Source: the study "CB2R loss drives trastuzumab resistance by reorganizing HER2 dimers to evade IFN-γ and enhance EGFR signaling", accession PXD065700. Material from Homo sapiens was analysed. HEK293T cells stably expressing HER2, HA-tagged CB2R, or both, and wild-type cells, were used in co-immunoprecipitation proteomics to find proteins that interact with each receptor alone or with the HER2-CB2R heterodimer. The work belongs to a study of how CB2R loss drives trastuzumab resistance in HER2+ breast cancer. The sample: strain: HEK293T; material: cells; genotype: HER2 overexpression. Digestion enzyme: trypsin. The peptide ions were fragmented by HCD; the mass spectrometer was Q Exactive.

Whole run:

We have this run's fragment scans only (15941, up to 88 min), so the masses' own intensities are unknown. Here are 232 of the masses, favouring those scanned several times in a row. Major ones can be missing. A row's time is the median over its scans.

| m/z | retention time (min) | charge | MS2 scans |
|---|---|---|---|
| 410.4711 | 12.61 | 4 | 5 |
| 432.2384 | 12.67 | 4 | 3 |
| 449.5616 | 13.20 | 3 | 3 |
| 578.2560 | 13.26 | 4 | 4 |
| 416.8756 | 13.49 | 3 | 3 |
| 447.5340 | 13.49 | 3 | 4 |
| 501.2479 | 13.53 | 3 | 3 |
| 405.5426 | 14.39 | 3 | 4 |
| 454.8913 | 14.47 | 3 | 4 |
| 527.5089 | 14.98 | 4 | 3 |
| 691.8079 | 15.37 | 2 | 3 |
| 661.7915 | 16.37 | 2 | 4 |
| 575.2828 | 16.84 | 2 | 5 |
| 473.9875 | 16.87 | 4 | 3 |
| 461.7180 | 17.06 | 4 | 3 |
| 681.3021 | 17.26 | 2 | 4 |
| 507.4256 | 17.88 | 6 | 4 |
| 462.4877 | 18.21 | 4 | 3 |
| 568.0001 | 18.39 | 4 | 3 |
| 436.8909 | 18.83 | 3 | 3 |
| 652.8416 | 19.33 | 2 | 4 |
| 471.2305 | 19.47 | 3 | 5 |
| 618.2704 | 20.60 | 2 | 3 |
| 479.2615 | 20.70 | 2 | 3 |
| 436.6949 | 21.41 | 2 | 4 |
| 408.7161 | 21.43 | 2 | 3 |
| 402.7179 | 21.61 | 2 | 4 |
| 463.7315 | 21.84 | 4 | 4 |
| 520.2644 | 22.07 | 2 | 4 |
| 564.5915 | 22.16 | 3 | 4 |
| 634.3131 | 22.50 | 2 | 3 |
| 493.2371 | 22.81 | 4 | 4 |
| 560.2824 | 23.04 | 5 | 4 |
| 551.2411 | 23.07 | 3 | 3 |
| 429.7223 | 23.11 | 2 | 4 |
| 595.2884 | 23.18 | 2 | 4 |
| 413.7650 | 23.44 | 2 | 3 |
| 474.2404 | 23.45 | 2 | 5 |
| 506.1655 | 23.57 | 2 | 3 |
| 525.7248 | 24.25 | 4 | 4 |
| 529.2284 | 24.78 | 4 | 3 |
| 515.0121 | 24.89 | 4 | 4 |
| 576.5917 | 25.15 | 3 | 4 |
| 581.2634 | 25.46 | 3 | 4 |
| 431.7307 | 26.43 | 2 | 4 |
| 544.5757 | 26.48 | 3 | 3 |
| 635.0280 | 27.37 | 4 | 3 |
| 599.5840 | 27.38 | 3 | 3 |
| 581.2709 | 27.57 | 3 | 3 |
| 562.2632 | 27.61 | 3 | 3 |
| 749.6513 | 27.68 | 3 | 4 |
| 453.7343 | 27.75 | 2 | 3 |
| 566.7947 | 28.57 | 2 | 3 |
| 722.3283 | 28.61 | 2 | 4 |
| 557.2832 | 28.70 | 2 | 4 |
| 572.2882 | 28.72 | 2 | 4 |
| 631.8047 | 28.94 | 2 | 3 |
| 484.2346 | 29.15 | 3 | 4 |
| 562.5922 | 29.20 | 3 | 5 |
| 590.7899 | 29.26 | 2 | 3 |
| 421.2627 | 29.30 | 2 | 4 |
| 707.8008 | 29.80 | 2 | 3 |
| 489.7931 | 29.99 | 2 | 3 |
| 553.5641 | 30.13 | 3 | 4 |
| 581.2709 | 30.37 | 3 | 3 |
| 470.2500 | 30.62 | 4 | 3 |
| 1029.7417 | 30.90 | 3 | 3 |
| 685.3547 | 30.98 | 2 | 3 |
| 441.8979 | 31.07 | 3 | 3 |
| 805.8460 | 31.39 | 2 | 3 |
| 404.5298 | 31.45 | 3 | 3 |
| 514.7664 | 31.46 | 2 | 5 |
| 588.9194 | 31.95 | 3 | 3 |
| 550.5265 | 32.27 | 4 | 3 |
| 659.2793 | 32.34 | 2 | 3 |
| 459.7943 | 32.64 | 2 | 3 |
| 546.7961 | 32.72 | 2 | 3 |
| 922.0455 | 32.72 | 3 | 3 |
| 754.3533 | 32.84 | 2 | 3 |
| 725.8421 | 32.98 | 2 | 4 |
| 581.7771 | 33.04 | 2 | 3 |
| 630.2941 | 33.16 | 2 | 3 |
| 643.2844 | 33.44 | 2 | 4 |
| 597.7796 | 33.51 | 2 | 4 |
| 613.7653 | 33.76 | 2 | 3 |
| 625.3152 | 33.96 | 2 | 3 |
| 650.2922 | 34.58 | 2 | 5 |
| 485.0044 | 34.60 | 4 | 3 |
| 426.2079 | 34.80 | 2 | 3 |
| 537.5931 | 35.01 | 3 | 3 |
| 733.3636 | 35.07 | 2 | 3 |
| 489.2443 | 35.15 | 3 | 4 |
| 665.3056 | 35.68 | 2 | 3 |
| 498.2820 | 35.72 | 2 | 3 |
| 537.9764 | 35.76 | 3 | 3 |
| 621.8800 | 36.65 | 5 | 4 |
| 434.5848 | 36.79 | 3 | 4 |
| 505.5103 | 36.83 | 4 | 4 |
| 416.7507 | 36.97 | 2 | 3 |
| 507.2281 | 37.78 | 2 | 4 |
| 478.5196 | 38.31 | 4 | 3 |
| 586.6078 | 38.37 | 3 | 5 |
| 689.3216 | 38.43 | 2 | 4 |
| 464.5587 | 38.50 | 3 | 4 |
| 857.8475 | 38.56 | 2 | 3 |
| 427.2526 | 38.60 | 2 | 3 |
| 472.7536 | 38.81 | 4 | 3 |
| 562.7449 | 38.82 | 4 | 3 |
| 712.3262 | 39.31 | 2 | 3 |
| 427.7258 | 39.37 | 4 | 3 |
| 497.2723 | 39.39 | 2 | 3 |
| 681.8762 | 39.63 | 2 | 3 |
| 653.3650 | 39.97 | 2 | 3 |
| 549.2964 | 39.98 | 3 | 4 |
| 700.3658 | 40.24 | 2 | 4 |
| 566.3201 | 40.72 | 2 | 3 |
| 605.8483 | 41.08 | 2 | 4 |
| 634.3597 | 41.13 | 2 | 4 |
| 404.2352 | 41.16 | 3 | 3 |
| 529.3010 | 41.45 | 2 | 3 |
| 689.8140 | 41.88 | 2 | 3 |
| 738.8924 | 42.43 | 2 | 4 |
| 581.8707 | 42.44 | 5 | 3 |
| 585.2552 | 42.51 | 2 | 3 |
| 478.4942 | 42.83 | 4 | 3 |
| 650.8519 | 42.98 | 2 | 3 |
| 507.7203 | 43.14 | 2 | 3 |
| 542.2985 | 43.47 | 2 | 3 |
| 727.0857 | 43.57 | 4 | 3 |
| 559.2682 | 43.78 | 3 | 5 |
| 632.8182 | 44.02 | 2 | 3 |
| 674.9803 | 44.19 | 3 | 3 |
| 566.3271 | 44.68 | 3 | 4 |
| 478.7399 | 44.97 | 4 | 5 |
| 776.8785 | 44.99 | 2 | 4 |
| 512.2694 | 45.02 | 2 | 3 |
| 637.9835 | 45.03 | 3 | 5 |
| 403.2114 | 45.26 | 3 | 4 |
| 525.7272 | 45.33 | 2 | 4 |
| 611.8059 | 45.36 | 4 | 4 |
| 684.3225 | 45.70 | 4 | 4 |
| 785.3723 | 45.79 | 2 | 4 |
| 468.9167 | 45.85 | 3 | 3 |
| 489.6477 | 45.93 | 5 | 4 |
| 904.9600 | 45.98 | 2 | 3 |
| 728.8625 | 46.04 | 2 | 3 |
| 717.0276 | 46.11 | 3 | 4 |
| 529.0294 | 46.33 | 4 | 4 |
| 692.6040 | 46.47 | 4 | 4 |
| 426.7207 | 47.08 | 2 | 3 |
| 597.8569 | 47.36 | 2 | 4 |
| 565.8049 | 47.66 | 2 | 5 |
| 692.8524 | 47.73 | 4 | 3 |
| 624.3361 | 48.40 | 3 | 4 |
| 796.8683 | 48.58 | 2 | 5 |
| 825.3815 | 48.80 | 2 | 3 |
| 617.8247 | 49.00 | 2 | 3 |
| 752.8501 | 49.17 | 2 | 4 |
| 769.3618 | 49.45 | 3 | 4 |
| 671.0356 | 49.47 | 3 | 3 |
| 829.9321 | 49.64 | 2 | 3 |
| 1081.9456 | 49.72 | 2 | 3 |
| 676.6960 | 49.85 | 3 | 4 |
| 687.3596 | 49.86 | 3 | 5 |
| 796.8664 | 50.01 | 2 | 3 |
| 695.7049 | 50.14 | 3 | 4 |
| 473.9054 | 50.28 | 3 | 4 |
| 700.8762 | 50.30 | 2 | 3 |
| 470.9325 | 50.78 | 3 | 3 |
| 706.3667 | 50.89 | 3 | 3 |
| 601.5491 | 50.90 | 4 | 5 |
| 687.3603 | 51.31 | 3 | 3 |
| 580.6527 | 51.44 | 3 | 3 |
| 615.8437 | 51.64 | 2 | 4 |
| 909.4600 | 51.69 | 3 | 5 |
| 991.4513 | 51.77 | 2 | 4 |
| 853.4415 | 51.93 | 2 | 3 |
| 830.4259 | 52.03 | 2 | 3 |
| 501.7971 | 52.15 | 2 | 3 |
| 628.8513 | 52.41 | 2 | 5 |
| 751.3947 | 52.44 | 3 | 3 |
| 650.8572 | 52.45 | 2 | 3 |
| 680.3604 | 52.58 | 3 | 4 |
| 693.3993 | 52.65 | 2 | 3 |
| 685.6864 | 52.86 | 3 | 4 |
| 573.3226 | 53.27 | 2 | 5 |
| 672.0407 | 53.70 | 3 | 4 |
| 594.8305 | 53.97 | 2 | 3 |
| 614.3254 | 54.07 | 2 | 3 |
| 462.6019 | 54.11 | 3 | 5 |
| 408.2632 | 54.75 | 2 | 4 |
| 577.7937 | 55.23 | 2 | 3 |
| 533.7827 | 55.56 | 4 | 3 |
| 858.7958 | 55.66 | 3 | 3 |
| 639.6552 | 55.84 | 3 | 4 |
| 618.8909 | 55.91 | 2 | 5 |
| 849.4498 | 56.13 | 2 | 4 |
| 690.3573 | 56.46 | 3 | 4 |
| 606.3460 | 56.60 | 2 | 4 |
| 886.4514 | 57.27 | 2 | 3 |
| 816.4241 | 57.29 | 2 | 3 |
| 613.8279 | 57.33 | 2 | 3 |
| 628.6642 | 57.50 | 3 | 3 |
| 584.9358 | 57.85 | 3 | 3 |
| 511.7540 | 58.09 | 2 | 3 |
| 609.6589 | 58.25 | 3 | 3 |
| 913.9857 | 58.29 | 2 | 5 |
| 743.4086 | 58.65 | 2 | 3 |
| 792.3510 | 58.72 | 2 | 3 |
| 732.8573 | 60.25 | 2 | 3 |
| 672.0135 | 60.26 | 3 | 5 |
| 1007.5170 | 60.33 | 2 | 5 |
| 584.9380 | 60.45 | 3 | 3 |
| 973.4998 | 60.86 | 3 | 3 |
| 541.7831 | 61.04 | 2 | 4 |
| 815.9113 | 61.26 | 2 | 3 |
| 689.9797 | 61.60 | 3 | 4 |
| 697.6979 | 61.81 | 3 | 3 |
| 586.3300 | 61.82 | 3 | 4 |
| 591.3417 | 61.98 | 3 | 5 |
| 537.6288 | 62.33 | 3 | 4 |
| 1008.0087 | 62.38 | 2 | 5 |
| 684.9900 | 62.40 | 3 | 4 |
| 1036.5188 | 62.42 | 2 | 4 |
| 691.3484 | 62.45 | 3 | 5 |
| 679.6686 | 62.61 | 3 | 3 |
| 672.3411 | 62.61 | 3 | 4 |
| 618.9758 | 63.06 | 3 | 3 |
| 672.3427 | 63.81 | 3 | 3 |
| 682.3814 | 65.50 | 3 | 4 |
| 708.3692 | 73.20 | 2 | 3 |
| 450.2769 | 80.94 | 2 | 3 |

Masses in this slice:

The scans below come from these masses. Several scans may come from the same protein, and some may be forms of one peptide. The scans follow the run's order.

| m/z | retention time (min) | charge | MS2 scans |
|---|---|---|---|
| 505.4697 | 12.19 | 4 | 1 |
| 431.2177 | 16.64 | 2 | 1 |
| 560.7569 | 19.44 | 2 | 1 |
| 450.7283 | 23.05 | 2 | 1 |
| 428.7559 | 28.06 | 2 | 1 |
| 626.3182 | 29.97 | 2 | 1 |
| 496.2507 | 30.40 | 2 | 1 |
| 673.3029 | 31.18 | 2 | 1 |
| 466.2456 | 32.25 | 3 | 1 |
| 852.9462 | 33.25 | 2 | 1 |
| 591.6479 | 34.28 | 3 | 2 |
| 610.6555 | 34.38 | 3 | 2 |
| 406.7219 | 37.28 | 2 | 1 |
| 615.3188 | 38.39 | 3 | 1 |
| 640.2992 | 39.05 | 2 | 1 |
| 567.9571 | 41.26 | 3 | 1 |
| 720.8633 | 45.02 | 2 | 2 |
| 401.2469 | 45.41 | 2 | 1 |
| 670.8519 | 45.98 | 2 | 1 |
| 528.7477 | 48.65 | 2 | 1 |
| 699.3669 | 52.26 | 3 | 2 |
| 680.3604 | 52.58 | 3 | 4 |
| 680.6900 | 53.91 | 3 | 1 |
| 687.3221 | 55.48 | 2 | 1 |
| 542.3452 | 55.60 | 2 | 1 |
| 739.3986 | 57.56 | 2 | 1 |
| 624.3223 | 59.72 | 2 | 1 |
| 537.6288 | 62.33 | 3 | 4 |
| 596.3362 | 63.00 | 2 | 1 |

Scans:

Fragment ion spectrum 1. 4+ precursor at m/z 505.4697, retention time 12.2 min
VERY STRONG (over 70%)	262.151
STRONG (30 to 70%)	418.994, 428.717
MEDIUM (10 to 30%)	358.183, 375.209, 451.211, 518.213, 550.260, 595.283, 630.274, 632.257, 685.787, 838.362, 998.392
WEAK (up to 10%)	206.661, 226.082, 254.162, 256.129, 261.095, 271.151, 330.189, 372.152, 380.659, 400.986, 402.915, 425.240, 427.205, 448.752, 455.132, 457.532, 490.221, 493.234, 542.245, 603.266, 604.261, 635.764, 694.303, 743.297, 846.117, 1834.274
Plausible peptides:
1. RNSC(cam)NQC(cam)NEPRPEDSR, probability 99%
Protein: TATA-binding protein-associated factor 2N (TAF15, Q92804)
Annotated peaks:
y2 262.151
y7++ 428.717
y9++ 550.260
PRPED internal 595.283
y10++ 630.274
b4 518.213
b3 358.183
b5 632.257
y11-NH3++ 685.787
y8++ 493.234
b2 271.151
a3 330.189
y5 603.266
y11++ 694.303
a4 490.221
b6++ 380.659
a5 604.261
b6-NH3++ 372.152
PR internal 254.162

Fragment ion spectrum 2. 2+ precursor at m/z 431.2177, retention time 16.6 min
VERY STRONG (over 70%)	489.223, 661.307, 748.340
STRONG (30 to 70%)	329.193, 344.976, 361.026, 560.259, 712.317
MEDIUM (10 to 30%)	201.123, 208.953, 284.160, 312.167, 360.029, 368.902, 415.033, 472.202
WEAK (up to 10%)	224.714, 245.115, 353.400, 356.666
Plausible peptides:
1. LSTAC(cam)PGR, probability 99%
Protein: Exportin-2 (CSE1L, P55060)
Annotated peaks:
y6 661.307
y7 748.340
y4 489.223
y3 329.193
y5 560.259
y3-NH3 312.167
b3-H2O 284.160
b2 201.123
y4++ 245.115

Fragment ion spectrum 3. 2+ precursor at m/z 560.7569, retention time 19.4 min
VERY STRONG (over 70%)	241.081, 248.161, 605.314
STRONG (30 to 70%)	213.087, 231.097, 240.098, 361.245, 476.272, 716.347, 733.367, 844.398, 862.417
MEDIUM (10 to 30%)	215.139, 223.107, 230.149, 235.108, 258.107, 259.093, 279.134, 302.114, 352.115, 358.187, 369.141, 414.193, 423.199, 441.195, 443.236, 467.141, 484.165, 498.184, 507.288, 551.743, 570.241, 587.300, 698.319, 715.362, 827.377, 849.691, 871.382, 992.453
Plausible peptides:
1. EEEQEDLTK, probability 99%
Protein: SWI/SNF complex subunit SMARCC2 (SMARCC2, Q8TAQ2)
Annotated peaks:
b2-H2O 241.081
y2 248.161
y5 605.314
y4 476.272
y6-NH3 716.347
y7-H2O 844.398
y7 862.417
y6 733.367
a2 231.097
EQ-H2O internal 240.098
y3 361.245
y5-H2O 587.300
EQ internal 258.107
y2-H2O 230.149
b4-H2O 498.184
y6-H2O++ 358.187
y6-H2O 715.362
b2 259.093
y7-NH3++ 423.199
LT internal 215.139

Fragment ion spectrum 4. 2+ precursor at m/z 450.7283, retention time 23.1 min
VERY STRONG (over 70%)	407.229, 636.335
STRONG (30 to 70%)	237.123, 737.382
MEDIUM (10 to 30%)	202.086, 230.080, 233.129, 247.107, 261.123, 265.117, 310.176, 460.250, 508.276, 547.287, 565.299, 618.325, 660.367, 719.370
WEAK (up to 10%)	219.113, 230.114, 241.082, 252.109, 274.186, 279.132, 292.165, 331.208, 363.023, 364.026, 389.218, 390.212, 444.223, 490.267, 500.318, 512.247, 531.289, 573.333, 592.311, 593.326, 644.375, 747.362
Plausible peptides:
1. YTAGTPYK, probability 99%
Protein: Protein FAM168A (FAM168A, Q92567)
Annotated peaks:
y3 407.229
y6 636.335
a2 237.123
y7 737.382
PY-CO internal 233.129
b2-H2O 247.107
PY internal 261.123
y6-H2O 618.325
y5 565.299
y2 310.176
y5-H2O 547.287
b2 265.117
y4 508.276
y7-H2O 719.370
y3-H2O 389.218
y4-H2O 490.267
TAG internal 230.114
y2-H2O 292.165

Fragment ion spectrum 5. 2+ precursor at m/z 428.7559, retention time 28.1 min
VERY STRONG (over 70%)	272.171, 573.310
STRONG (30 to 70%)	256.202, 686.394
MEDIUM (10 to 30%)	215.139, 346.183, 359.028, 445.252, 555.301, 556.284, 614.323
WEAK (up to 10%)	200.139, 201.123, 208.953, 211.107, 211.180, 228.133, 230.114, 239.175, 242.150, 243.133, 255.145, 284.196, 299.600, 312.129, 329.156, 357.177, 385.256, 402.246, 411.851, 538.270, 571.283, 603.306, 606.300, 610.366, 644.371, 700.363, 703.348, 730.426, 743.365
Plausible peptides:
1. GILQAAAGR, probability 90%
Protein: Metal transporter CNNM2 (CNNM2, Q9H8M5)
Annotated peaks:
y6 573.310
a3 256.202
y7 686.394
y6-NH3 556.284
y5 445.252
b3 284.196
LQ internal 242.150

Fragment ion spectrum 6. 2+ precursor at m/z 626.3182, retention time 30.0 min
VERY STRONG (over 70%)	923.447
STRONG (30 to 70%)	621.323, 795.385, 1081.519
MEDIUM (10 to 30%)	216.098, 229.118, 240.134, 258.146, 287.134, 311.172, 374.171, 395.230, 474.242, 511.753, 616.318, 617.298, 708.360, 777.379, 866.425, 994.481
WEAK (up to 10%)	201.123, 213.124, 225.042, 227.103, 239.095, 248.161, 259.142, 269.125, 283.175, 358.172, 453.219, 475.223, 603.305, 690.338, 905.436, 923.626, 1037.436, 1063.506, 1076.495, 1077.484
Plausible peptides:
1. AVSAGASSPEFTK, probability 99%
Protein: Protein FAM98A (FAM98A, Q8NCA5)
Annotated peaks:
y9 923.447
y5 621.323
y11 1081.519
y7 795.385
y6 708.360
b3-H2O 240.134
y10 994.481
b3 258.146
y8 866.425
y7-H2O 777.379
SAG internal 216.098
y3 395.230
SAGA internal 287.134
b4-H2O 311.172
PEF internal 374.171
y2 248.161
y11-H2O 1063.506
PE internal 227.103
y9-H2O 905.436
y6-H2O 690.338
PEFT internal 475.223
y5-H2O 603.305
y9-H2O++ 453.219

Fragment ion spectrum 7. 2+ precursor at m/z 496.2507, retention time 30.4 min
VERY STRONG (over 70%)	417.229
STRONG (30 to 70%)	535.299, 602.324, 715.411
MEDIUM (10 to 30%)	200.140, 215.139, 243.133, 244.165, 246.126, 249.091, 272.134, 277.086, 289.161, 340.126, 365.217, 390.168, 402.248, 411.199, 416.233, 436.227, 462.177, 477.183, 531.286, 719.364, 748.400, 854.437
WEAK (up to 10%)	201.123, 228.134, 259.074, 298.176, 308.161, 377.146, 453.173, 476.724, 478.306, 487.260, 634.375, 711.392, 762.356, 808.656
Plausible peptides:
1. M(ox)EIAELNR, probability 99%
Protein: Keratin, type II cytoskeletal 1b (KRT77, Q7Z794) (or a close relative), a common contaminant
Annotated peaks:
y5 602.324
y6 715.411
y2 289.161
y2-NH3 272.134
y4 531.286
y3 402.248
b3 390.168
b2 277.086
a2 249.091
b2-H2O 259.074

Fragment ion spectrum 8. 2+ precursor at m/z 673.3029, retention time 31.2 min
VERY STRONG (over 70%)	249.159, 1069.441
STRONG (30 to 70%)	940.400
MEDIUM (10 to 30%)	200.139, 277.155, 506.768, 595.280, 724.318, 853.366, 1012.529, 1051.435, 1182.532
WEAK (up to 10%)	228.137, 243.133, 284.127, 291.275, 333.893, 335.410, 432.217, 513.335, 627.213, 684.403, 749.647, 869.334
Plausible peptides:
1. YLESEEYQER, probability 99%
Protein: Small ribosomal subunit protein mS40 (MRPS18B, Q9Y676)
Annotated peaks:
y8 1069.441
a2 249.159
y7 940.400
b2 277.155
y4 595.280
y8-H2O 1051.435
y5 724.318
y6 853.366
y9 1182.532
LE internal 243.133
y3 432.217

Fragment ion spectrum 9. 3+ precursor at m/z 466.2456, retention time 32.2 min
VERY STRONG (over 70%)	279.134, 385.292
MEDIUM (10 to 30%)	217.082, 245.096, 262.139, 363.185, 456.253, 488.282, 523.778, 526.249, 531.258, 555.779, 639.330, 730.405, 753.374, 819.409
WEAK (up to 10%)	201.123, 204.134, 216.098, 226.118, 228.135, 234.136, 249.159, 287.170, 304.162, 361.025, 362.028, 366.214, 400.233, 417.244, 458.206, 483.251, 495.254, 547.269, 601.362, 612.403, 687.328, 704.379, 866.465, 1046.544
Plausible peptides:
1. TGKPM(ox)INLYTDK, probability 99%
Protein: TATA-binding protein-associated factor 2N (TAF15, Q92804)
Annotated peaks:
y3 363.185
y4 526.249
y5 639.330
y9++ 555.779
y2 262.139
y6 753.374
b5 531.258
y9-CH4SO++ 523.778
y7 866.465
y9-CH4SO 1046.544
y9-NH3++ 547.269
b4-H2O 366.214
b3 287.170

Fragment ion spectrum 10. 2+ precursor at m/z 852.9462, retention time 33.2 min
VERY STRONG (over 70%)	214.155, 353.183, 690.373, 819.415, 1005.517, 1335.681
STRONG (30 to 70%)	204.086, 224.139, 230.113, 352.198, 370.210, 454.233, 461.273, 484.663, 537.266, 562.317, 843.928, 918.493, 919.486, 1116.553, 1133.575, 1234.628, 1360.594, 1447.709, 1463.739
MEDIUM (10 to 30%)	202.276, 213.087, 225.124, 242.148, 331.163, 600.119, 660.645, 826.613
Plausible peptides:
1. QLQTTQSVEGATGSAVK, probability 99%
Protein: Ubiquitin-associated protein 2-like (UBAP2L, Q14157)
Annotated peaks:
y11 1005.517
y8 690.373
y9 819.415
a2 214.155
b3-NH3 353.183
y14 1335.681
y12 1133.575
y13 1234.628
precursor-H2O++ 843.928
b3-H2O 352.198
y6 562.317
b2-H2O 224.139
y12-NH3 1116.553
y5 461.273
b4-NH3 454.233
QT internal 230.113
b3 370.210
y15 1463.739
y10 918.493
b2 242.148
b2-NH3 225.124
QTT internal 331.163

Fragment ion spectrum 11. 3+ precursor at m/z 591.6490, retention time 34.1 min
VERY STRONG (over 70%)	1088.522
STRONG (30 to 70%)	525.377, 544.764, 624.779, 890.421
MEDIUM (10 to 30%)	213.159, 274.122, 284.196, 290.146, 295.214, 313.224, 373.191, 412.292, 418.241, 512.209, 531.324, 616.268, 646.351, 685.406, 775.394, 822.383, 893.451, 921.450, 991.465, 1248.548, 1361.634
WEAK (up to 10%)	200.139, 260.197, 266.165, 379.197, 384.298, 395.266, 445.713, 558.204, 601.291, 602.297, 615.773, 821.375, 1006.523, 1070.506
Plausible peptides:
1. KAIVIC(cam)PTDEDLKDR, probability 99%
Protein: Heterogeneous nuclear ribonucleoprotein U-like protein 1 (HNRNPUL1, Q9BUJ2)
Annotated peaks:
y9 1088.522
y7 890.421
y10++ 624.779
b5 525.377
y9++ 544.764
b4 412.292
y6 775.394
y8 991.465
b6 685.406
y10 1248.548
y5 646.351
y4 531.324
AIV internal 284.196
IV internal 213.159
y3 418.241
b3 313.224
VIC(cam) internal 373.191
b3-H2O 295.214
y10-NH3++ 616.268
IC(cam) internal 274.122
y2 290.146
y11 1361.634
y10-H2O++ 615.773
y9-H2O 1070.506
b2 200.139
y4++ 266.165
b4-NH3 395.266
y6-H2O++ 379.197
PTDED internal 558.204
y7++ 445.713
a4 384.298

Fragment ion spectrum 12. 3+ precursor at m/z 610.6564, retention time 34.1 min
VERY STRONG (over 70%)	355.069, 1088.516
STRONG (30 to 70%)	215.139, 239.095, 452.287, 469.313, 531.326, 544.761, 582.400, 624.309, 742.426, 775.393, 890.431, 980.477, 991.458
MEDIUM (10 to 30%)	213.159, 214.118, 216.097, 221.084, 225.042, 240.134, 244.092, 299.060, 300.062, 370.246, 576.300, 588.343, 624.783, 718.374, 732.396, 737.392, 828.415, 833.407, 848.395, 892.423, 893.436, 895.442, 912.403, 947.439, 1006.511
Plausible peptides:
1. (cam)-KAIVIC(cam)PTDEDLKDR, probability 50%
2. K(cam)AIVIC(cam)PTDEDLKDR, probability 20%
The fragments leave the site open.
Protein: Heterogeneous nuclear ribonucleoprotein U-like protein 1 (HNRNPUL1, Q9BUJ2), if the peptide is right
Annotated peaks for the leading candidate:
y9 1088.516
b4 469.313
b5 582.400
y7 890.431
b4-NH3 452.287
b6 742.426
y4 531.326
y6 775.393
y8 991.458
y9++ 544.761
IV internal 213.159
b3 370.246
y10++ 624.783
b2-NH3 240.134
b14++ 828.415

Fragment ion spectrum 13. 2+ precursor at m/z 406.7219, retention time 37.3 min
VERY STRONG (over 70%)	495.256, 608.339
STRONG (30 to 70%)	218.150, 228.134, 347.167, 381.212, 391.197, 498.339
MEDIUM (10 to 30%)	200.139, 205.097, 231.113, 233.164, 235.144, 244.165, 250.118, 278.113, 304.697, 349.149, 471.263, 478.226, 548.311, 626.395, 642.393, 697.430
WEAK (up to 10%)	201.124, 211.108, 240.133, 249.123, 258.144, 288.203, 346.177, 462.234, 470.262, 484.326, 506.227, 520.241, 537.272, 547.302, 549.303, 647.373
Plausible peptides:
1. GFINYAK, probability 95%
Protein: NEDD4 family-interacting protein 1 (NDFIP1, Q9BT67)
Annotated peaks:
y5 608.339
y4 495.256
y3 381.212
y2 218.150
INY internal 391.197
b2 205.097
y4-NH3 478.226
NYA internal 349.149
y2-H2O 200.139
INYA internal 462.234
y2-NH3 201.124

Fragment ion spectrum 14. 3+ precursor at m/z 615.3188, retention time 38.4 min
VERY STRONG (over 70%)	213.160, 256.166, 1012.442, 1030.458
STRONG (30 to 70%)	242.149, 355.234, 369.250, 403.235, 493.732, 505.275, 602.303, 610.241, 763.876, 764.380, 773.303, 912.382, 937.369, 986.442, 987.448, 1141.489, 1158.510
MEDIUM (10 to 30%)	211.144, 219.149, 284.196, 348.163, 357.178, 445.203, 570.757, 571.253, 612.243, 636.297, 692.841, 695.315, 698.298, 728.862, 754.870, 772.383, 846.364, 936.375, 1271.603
Plausible peptides:
1. TLKATGLQEGTEYEFR as its M+1 isotope, probability 40%
Protein: Titin (TTN, Q8WZ42), if the peptide is right
Annotated peaks:
y8 1030.458
y8-H2O 1012.442
y9 1158.510
y9-NH3 1141.489
y10 1271.603
y9-NH3++ 571.253
y9-H2O++ 570.757
y10++ 636.297

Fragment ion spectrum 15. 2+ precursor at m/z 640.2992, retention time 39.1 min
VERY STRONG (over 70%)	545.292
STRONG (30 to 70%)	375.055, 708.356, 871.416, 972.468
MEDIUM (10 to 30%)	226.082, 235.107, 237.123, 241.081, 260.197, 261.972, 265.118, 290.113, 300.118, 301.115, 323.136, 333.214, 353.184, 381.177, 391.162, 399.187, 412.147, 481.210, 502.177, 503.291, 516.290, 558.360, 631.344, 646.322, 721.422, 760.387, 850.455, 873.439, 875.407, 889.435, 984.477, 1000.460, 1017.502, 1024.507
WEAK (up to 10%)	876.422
Plausible peptides:
1. GSYTYYPDSVK, probability 99%
Annotated peaks:
y5 545.292
y6 708.356
y7 871.416
y8 972.468
b3-H2O 290.113
b4-H2O 391.162
y3 333.214
PDSV internal 399.187
PDS internal 300.118

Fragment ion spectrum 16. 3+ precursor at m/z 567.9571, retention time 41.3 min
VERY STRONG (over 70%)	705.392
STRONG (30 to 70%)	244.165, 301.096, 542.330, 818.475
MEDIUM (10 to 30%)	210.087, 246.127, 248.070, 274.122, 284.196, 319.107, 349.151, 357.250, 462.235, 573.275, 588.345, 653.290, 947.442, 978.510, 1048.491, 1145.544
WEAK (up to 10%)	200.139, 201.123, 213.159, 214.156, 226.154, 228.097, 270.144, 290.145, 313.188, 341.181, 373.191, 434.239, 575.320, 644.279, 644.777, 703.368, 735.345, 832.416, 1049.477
Plausible peptides:
1. AIVIC(cam)PTDEDLK(cam)DR, probability 70%
Protein: Heterogeneous nuclear ribonucleoprotein U-like protein 1 (HNRNPUL1, Q9BUJ2), if the peptide is right
Annotated peaks:
y9 1145.544
y9++ 573.275
y10++ 653.290
y4 588.345
y8 1048.491
y7 947.442
b3 284.196
y6 832.416
y10-NH3++ 644.777
y5 703.368
y2 290.145
VIC(cam) internal 373.191
y10-H2O++ 644.279

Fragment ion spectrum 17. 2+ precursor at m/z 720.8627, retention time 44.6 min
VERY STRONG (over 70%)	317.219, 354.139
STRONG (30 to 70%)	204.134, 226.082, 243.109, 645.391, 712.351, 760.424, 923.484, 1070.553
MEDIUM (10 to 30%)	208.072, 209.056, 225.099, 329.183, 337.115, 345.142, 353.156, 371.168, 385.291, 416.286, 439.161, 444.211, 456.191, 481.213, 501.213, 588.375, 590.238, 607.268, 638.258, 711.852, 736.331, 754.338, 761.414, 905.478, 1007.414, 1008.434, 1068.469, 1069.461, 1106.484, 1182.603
Plausible peptides: no peptide assigned

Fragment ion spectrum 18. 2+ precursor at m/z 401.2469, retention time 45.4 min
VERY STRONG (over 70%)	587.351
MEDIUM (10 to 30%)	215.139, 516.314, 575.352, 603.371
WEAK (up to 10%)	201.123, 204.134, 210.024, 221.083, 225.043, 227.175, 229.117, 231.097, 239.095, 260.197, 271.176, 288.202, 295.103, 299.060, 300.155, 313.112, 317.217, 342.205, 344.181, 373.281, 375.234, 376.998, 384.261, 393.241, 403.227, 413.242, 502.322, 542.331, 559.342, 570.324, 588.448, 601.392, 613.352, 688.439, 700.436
Plausible peptides:
1. TIADIIR, probability 75%
Protein: T-complex protein 1 subunit gamma (CCT3, P49368) (or a close relative), if the peptide is right
Annotated peaks:
y5 587.351
y4 516.314
b2 215.139
y2-NH3 271.176
IAD internal 300.155
DI-CO internal 201.123
y2 288.202
y6 700.436
II internal 227.175
y5-NH3 570.324
DI internal 229.117
y3-NH3 384.261
IADI internal 413.242
y6-NH3++ 342.205

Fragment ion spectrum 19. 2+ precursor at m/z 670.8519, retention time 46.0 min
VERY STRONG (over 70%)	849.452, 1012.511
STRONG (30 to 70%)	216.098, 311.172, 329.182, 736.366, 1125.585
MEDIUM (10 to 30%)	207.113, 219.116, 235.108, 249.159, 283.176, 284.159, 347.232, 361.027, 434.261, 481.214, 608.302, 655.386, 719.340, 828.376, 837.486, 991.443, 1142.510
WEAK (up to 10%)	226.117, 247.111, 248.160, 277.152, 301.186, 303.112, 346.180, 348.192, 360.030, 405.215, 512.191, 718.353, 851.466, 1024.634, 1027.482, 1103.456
Plausible peptides:
1. NTLYLQM(ox)NSLK, probability 99%
Protein: Immunoglobulin heavy variable 3-15 (IGHV3-15, A0A0B4J1V0)
Annotated peaks:
y8 1012.511
y7 849.452
b2 216.098
y6 736.366
y9 1125.585
b3-H2O 311.172
b3 329.182
y5 608.302
LY-CO internal 249.159
y6-NH3 719.340
y3 347.232
y6-H2O 718.353
a3 301.186
YLQ internal 405.215
LY internal 277.152

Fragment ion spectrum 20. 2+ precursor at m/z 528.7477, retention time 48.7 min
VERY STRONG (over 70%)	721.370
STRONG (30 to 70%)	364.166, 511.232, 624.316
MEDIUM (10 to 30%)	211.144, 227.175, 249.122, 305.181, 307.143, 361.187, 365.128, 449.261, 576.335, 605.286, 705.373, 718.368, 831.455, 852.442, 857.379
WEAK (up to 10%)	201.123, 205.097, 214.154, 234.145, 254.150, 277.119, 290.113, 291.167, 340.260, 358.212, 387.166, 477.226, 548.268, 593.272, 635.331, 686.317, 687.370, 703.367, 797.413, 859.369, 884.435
Plausible peptides:
1. GDYPLFGC(cam)K, probability 99%
Protein: mRNA cap guanine-N(7) methyltransferase (RNMT, O43148)
Annotated peaks:
y6 721.370
y4 511.232
y5 624.316
y3 364.166
y6++ 361.187
y2 307.143
PL internal 211.144
FGC(cam) internal 365.128
y2-NH3 290.113
y7 884.435
FG internal 205.097
PLF internal 358.212

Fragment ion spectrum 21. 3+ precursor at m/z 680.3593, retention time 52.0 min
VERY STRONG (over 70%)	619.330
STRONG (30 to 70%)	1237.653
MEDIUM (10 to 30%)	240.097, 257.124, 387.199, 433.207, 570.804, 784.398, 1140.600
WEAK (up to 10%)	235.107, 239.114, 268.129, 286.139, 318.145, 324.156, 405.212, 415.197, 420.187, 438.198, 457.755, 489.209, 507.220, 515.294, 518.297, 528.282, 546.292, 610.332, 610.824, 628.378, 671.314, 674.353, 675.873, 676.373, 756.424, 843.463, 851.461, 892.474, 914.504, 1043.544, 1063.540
Plausible peptides:
1. QGAPTSFLPPEASQLKPDR, probability 99%
Protein: Heterogeneous nuclear ribonucleoprotein U-like protein 1 (HNRNPUL1, Q9BUJ2)
Annotated peaks:
y11++ 619.330
y11 1237.653
y10 1140.600
b3 257.124
b3-NH3 240.097
y10++ 570.804
y3 387.199
PTSF internal 433.207
b8-H2O 784.398
b7-H2O 671.314
y7 843.463
y8 914.504
PTS-H2O internal 268.129
PTSFL internal 546.292
y4 515.294
y5 628.378
b5-NH3 438.198
b3-H2O 239.114
y12++ 13C 676.373
PPE internal 324.156
PTS internal 286.139
SF internal 235.107
y12++ 675.873
y9 1043.544
precursor-H2O+++ 674.353
y8++ 457.755

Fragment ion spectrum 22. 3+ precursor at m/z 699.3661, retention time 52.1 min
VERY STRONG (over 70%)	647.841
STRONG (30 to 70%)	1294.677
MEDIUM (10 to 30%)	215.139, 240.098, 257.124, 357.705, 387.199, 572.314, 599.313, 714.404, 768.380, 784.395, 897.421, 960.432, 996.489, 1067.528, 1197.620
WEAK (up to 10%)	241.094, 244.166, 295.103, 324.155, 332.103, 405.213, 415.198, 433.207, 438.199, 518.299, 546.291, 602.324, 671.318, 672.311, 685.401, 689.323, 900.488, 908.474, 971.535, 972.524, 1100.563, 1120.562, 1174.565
Relative to scan 21, the neutral mass is about 57.02 Da heavier. Shared peaks include that scan's b3 and y3. Shifted by that mass: that scan's y4 to 572.314, y5 to 685.401, y7 to 900.488, y8 to 971.535, y9 to 1100.563.
Plausible peptides:
1. QGAPTSFLPPEASQLK(cam)PDR, probability 90%
Protein: Heterogeneous nuclear ribonucleoprotein U-like protein 1 (HNRNPUL1, Q9BUJ2)
Annotated peaks:
y11++ 647.841
y11 1294.677
y10 1197.620
b3 257.124
y10++ 599.313
y3 387.199
b3-NH3 240.098
b8-H2O 784.395
y4 572.314
y8 971.535
PTSF internal 433.207
y7 900.488
y5 685.401
b7-H2O 671.318
PTSFL internal 546.291
b5-NH3 438.199
y9 1100.563
PPE internal 324.155
b7 689.323

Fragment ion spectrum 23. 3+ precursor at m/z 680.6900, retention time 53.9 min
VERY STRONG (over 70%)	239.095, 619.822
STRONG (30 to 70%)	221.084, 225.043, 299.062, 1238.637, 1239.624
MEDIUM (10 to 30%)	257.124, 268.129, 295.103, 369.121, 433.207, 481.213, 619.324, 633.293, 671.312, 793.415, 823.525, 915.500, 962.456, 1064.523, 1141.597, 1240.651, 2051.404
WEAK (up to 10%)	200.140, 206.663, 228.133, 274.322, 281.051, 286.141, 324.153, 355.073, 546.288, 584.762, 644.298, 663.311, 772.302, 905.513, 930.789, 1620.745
Compared with scan 21, this peptide measures about 0.99 Da heavier. The peaks in common include that scan's b3. Shifted by that mass, divided by the ion's charge: scan 21's y11 to 1238.637, y11++ to 619.822.
Plausible peptides:
1. QGAPTSFLPPEASQ(deam)LKPDR, probability 80%
Protein: Heterogeneous nuclear ribonucleoprotein U-like protein 1 (HNRNPUL1, Q9BUJ2), if the peptide is right
Annotated peaks:
y11++ 619.822
y11 1238.637
b3 257.124
PTSF internal 433.207
y14++ 793.415
b7-H2O 671.312
PTS-H2O internal 268.129
PTSFL internal 546.288
PPE internal 324.153
PTS internal 286.141

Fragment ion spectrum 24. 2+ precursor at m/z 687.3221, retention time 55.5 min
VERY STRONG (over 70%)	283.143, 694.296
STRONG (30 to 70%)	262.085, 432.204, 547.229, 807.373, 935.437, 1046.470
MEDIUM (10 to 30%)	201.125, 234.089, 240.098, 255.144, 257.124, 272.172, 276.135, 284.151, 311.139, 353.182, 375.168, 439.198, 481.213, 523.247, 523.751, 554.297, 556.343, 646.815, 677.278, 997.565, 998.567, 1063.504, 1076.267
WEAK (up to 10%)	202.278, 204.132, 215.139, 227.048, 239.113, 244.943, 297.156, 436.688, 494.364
Plausible peptides:
1. YFQQIFDC(cam)PR, probability 99%
Protein: SWI/SNF-related matrix-associated actin-dependent regulator of chromatin subfamily D member 3 (SMARCD3, Q6STE5)
Annotated peaks:
y5 694.296
a2 283.143
y3 432.204
y6 807.373
y7 935.437
y8-NH3 1046.470
y4 547.229
y8 1063.504
y2-NH3 255.144
b2 311.139
FQ internal 276.135
QQ internal 257.124
y8-H2O++ 523.247
y2 272.172
b3 439.198
y5-NH3 677.278

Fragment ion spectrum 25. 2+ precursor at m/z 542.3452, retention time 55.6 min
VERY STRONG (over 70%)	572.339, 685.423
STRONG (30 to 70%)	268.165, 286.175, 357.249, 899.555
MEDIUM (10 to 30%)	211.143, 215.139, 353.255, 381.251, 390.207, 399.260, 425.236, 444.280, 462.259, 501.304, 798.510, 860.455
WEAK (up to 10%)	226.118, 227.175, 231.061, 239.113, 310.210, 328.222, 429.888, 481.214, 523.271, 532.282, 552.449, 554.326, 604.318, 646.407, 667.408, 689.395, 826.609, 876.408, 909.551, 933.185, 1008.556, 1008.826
Plausible peptides:
1. ALTLIAGSPLK, probability 99%
Protein: Cullin-associated NEDD8-dissociated protein 1 (CAND1, Q86VP6)
Annotated peaks:
y7 685.423
y6 572.339
y3 357.249
y9 899.555
b3-H2O 268.165
b3 286.175
y8 798.510
y5 501.304
LT internal 215.139
b4-H2O 381.251
b4 399.260
y4 444.280
PL internal 211.143
y7-H2O 667.408
LTL-H2O internal 310.210
LI internal 227.175
LTL internal 328.222
y6-H2O 554.326

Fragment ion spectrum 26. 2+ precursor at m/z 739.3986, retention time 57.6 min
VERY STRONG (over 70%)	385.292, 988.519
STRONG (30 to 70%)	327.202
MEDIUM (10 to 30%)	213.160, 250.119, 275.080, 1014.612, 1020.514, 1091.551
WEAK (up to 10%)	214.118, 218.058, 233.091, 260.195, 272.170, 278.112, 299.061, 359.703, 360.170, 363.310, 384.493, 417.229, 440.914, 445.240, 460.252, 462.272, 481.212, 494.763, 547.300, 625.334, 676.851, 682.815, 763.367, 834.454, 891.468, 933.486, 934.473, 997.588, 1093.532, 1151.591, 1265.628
Plausible peptides:
1. LVNYPGFNISTPR, probability 99%
Protein: Zinc finger CCHC domain-containing protein 8 (ZCCHC8, Q6NZY4)
Annotated peaks:
y9 988.519
b3 327.202
b2 213.160
y11 1265.628
y9++ 494.763
y10 1151.591
y8 891.468
y4 460.252
y7 834.454
y2 272.170

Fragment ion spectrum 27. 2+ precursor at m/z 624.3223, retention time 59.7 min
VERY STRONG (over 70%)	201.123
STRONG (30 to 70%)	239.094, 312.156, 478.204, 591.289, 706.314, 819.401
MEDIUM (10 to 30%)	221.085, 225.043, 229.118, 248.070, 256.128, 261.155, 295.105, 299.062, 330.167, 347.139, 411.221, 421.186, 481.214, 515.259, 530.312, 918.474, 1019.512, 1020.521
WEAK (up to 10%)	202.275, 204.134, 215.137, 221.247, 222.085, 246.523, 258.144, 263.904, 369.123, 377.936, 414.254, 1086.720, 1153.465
Plausible peptides: unassigned

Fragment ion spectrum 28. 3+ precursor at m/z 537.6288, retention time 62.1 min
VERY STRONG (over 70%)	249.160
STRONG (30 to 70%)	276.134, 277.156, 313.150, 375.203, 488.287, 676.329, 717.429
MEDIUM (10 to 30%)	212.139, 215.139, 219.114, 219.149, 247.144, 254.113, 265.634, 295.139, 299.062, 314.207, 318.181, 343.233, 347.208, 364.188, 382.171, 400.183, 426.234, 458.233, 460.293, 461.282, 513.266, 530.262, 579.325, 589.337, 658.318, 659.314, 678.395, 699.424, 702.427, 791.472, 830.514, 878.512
Plausible peptides: not identified

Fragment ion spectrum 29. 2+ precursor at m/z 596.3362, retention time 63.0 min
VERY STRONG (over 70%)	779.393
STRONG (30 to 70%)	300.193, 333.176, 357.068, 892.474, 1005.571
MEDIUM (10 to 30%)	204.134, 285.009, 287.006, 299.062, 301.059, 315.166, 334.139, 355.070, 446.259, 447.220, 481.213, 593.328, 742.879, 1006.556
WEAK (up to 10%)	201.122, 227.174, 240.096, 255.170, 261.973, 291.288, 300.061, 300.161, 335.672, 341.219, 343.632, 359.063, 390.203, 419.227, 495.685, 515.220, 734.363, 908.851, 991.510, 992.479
Plausible peptides:
1. SVLIGEFLEK(cam), probability 40%
2. SVLIGEFLE(cam)K, probability 35%
The fragments leave the site open.
Protein: mRNA cap guanine-N(7) methyltransferase (RNMT, O43148), if the peptide is right
Annotated peaks for the leading candidate:
y6 779.393
y7 892.474
b3 300.193
y2 333.176
y8 1005.571
y3 446.259
y4 593.328
y1 204.134
GEF internal 334.139
y2-H2O 315.166
IGEF internal 447.220
LI internal 227.174
y6++ 390.203

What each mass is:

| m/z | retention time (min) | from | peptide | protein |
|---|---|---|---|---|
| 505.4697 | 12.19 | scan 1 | RNSC(cam)NQC(cam)NEPRPEDSR | TAF15 |
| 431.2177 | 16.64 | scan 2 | LSTAC(cam)PGR | CSE1L |
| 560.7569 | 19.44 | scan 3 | EEEQEDLTK | SMARCC2 |
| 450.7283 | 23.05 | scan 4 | YTAGTPYK | FAM168A |
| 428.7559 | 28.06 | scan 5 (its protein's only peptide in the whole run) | GILQAAAGR | CNNM2 (rests on one peptide) |
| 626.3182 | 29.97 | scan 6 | AVSAGASSPEFTK | FAM98A |
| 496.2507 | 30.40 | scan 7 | M(ox)EIAELNR | KRT77 (or a close relative), a contaminant |
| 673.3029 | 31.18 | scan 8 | YLESEEYQER | MRPS18B |
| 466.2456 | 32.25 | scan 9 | TGKPM(ox)INLYTDK | TAF15 |
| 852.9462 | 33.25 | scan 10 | QLQTTQSVEGATGSAVK | UBAP2L |
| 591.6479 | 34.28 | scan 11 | KAIVIC(cam)PTDEDLKDR | HNRNPUL1 |
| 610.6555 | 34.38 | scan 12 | (cam)-KAIVIC(cam)PTDEDLKDR (only a guess) | HNRNPUL1, if the peptide is right |
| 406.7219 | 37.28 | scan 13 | GFINYAK | NDFIP1 |
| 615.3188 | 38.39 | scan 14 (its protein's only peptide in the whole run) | TLKATGLQEGTEYEFR as its M+1 isotope (only a guess) | TTN, if the peptide is right (rests on one peptide) |
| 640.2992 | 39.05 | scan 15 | GSYTYYPDSVK | - |
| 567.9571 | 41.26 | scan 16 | AIVIC(cam)PTDEDLK(cam)DR (uncertain) | HNRNPUL1, if the peptide is right |
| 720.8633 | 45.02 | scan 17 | not assigned | - |
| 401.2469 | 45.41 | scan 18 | TIADIIR (uncertain) | CCT3 (or a close relative), if the peptide is right |
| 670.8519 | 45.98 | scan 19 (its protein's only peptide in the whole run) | NTLYLQM(ox)NSLK | IGHV3-15 (rests on one peptide) |
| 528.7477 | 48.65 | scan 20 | GDYPLFGC(cam)K | RNMT |
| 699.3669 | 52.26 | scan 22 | QGAPTSFLPPEASQLK(cam)PDR | HNRNPUL1 |
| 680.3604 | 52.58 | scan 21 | QGAPTSFLPPEASQLKPDR | HNRNPUL1 |
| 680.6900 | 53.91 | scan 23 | QGAPTSFLPPEASQ(deam)LKPDR (uncertain) | HNRNPUL1, if the peptide is right |
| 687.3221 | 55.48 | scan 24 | YFQQIFDC(cam)PR | SMARCD3 |
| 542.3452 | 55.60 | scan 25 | ALTLIAGSPLK | CAND1 |
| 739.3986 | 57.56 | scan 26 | LVNYPGFNISTPR | ZCCHC8 |
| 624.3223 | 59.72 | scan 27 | not assigned | - |
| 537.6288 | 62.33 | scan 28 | not assigned | - |
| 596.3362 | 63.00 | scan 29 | SVLIGEFLEK(cam) (only a guess) | RNMT, if the peptide is right |

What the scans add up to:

- Scans 1 and 9: 2 peptides of TATA-binding protein-associated factor 2N (TAF15, Q92804). These scans cover residues 266-277 and 373-388 of its 592 residues.
- Scans 11, 21 and 22: 2 peptides of Heterogeneous nuclear ribonucleoprotein U-like protein 1 (HNRNPUL1, Q9BUJ2). These scans cover residues 147-165 and 527-541 of its 856 residues. Scans 12, 16 and 23 may belong here too.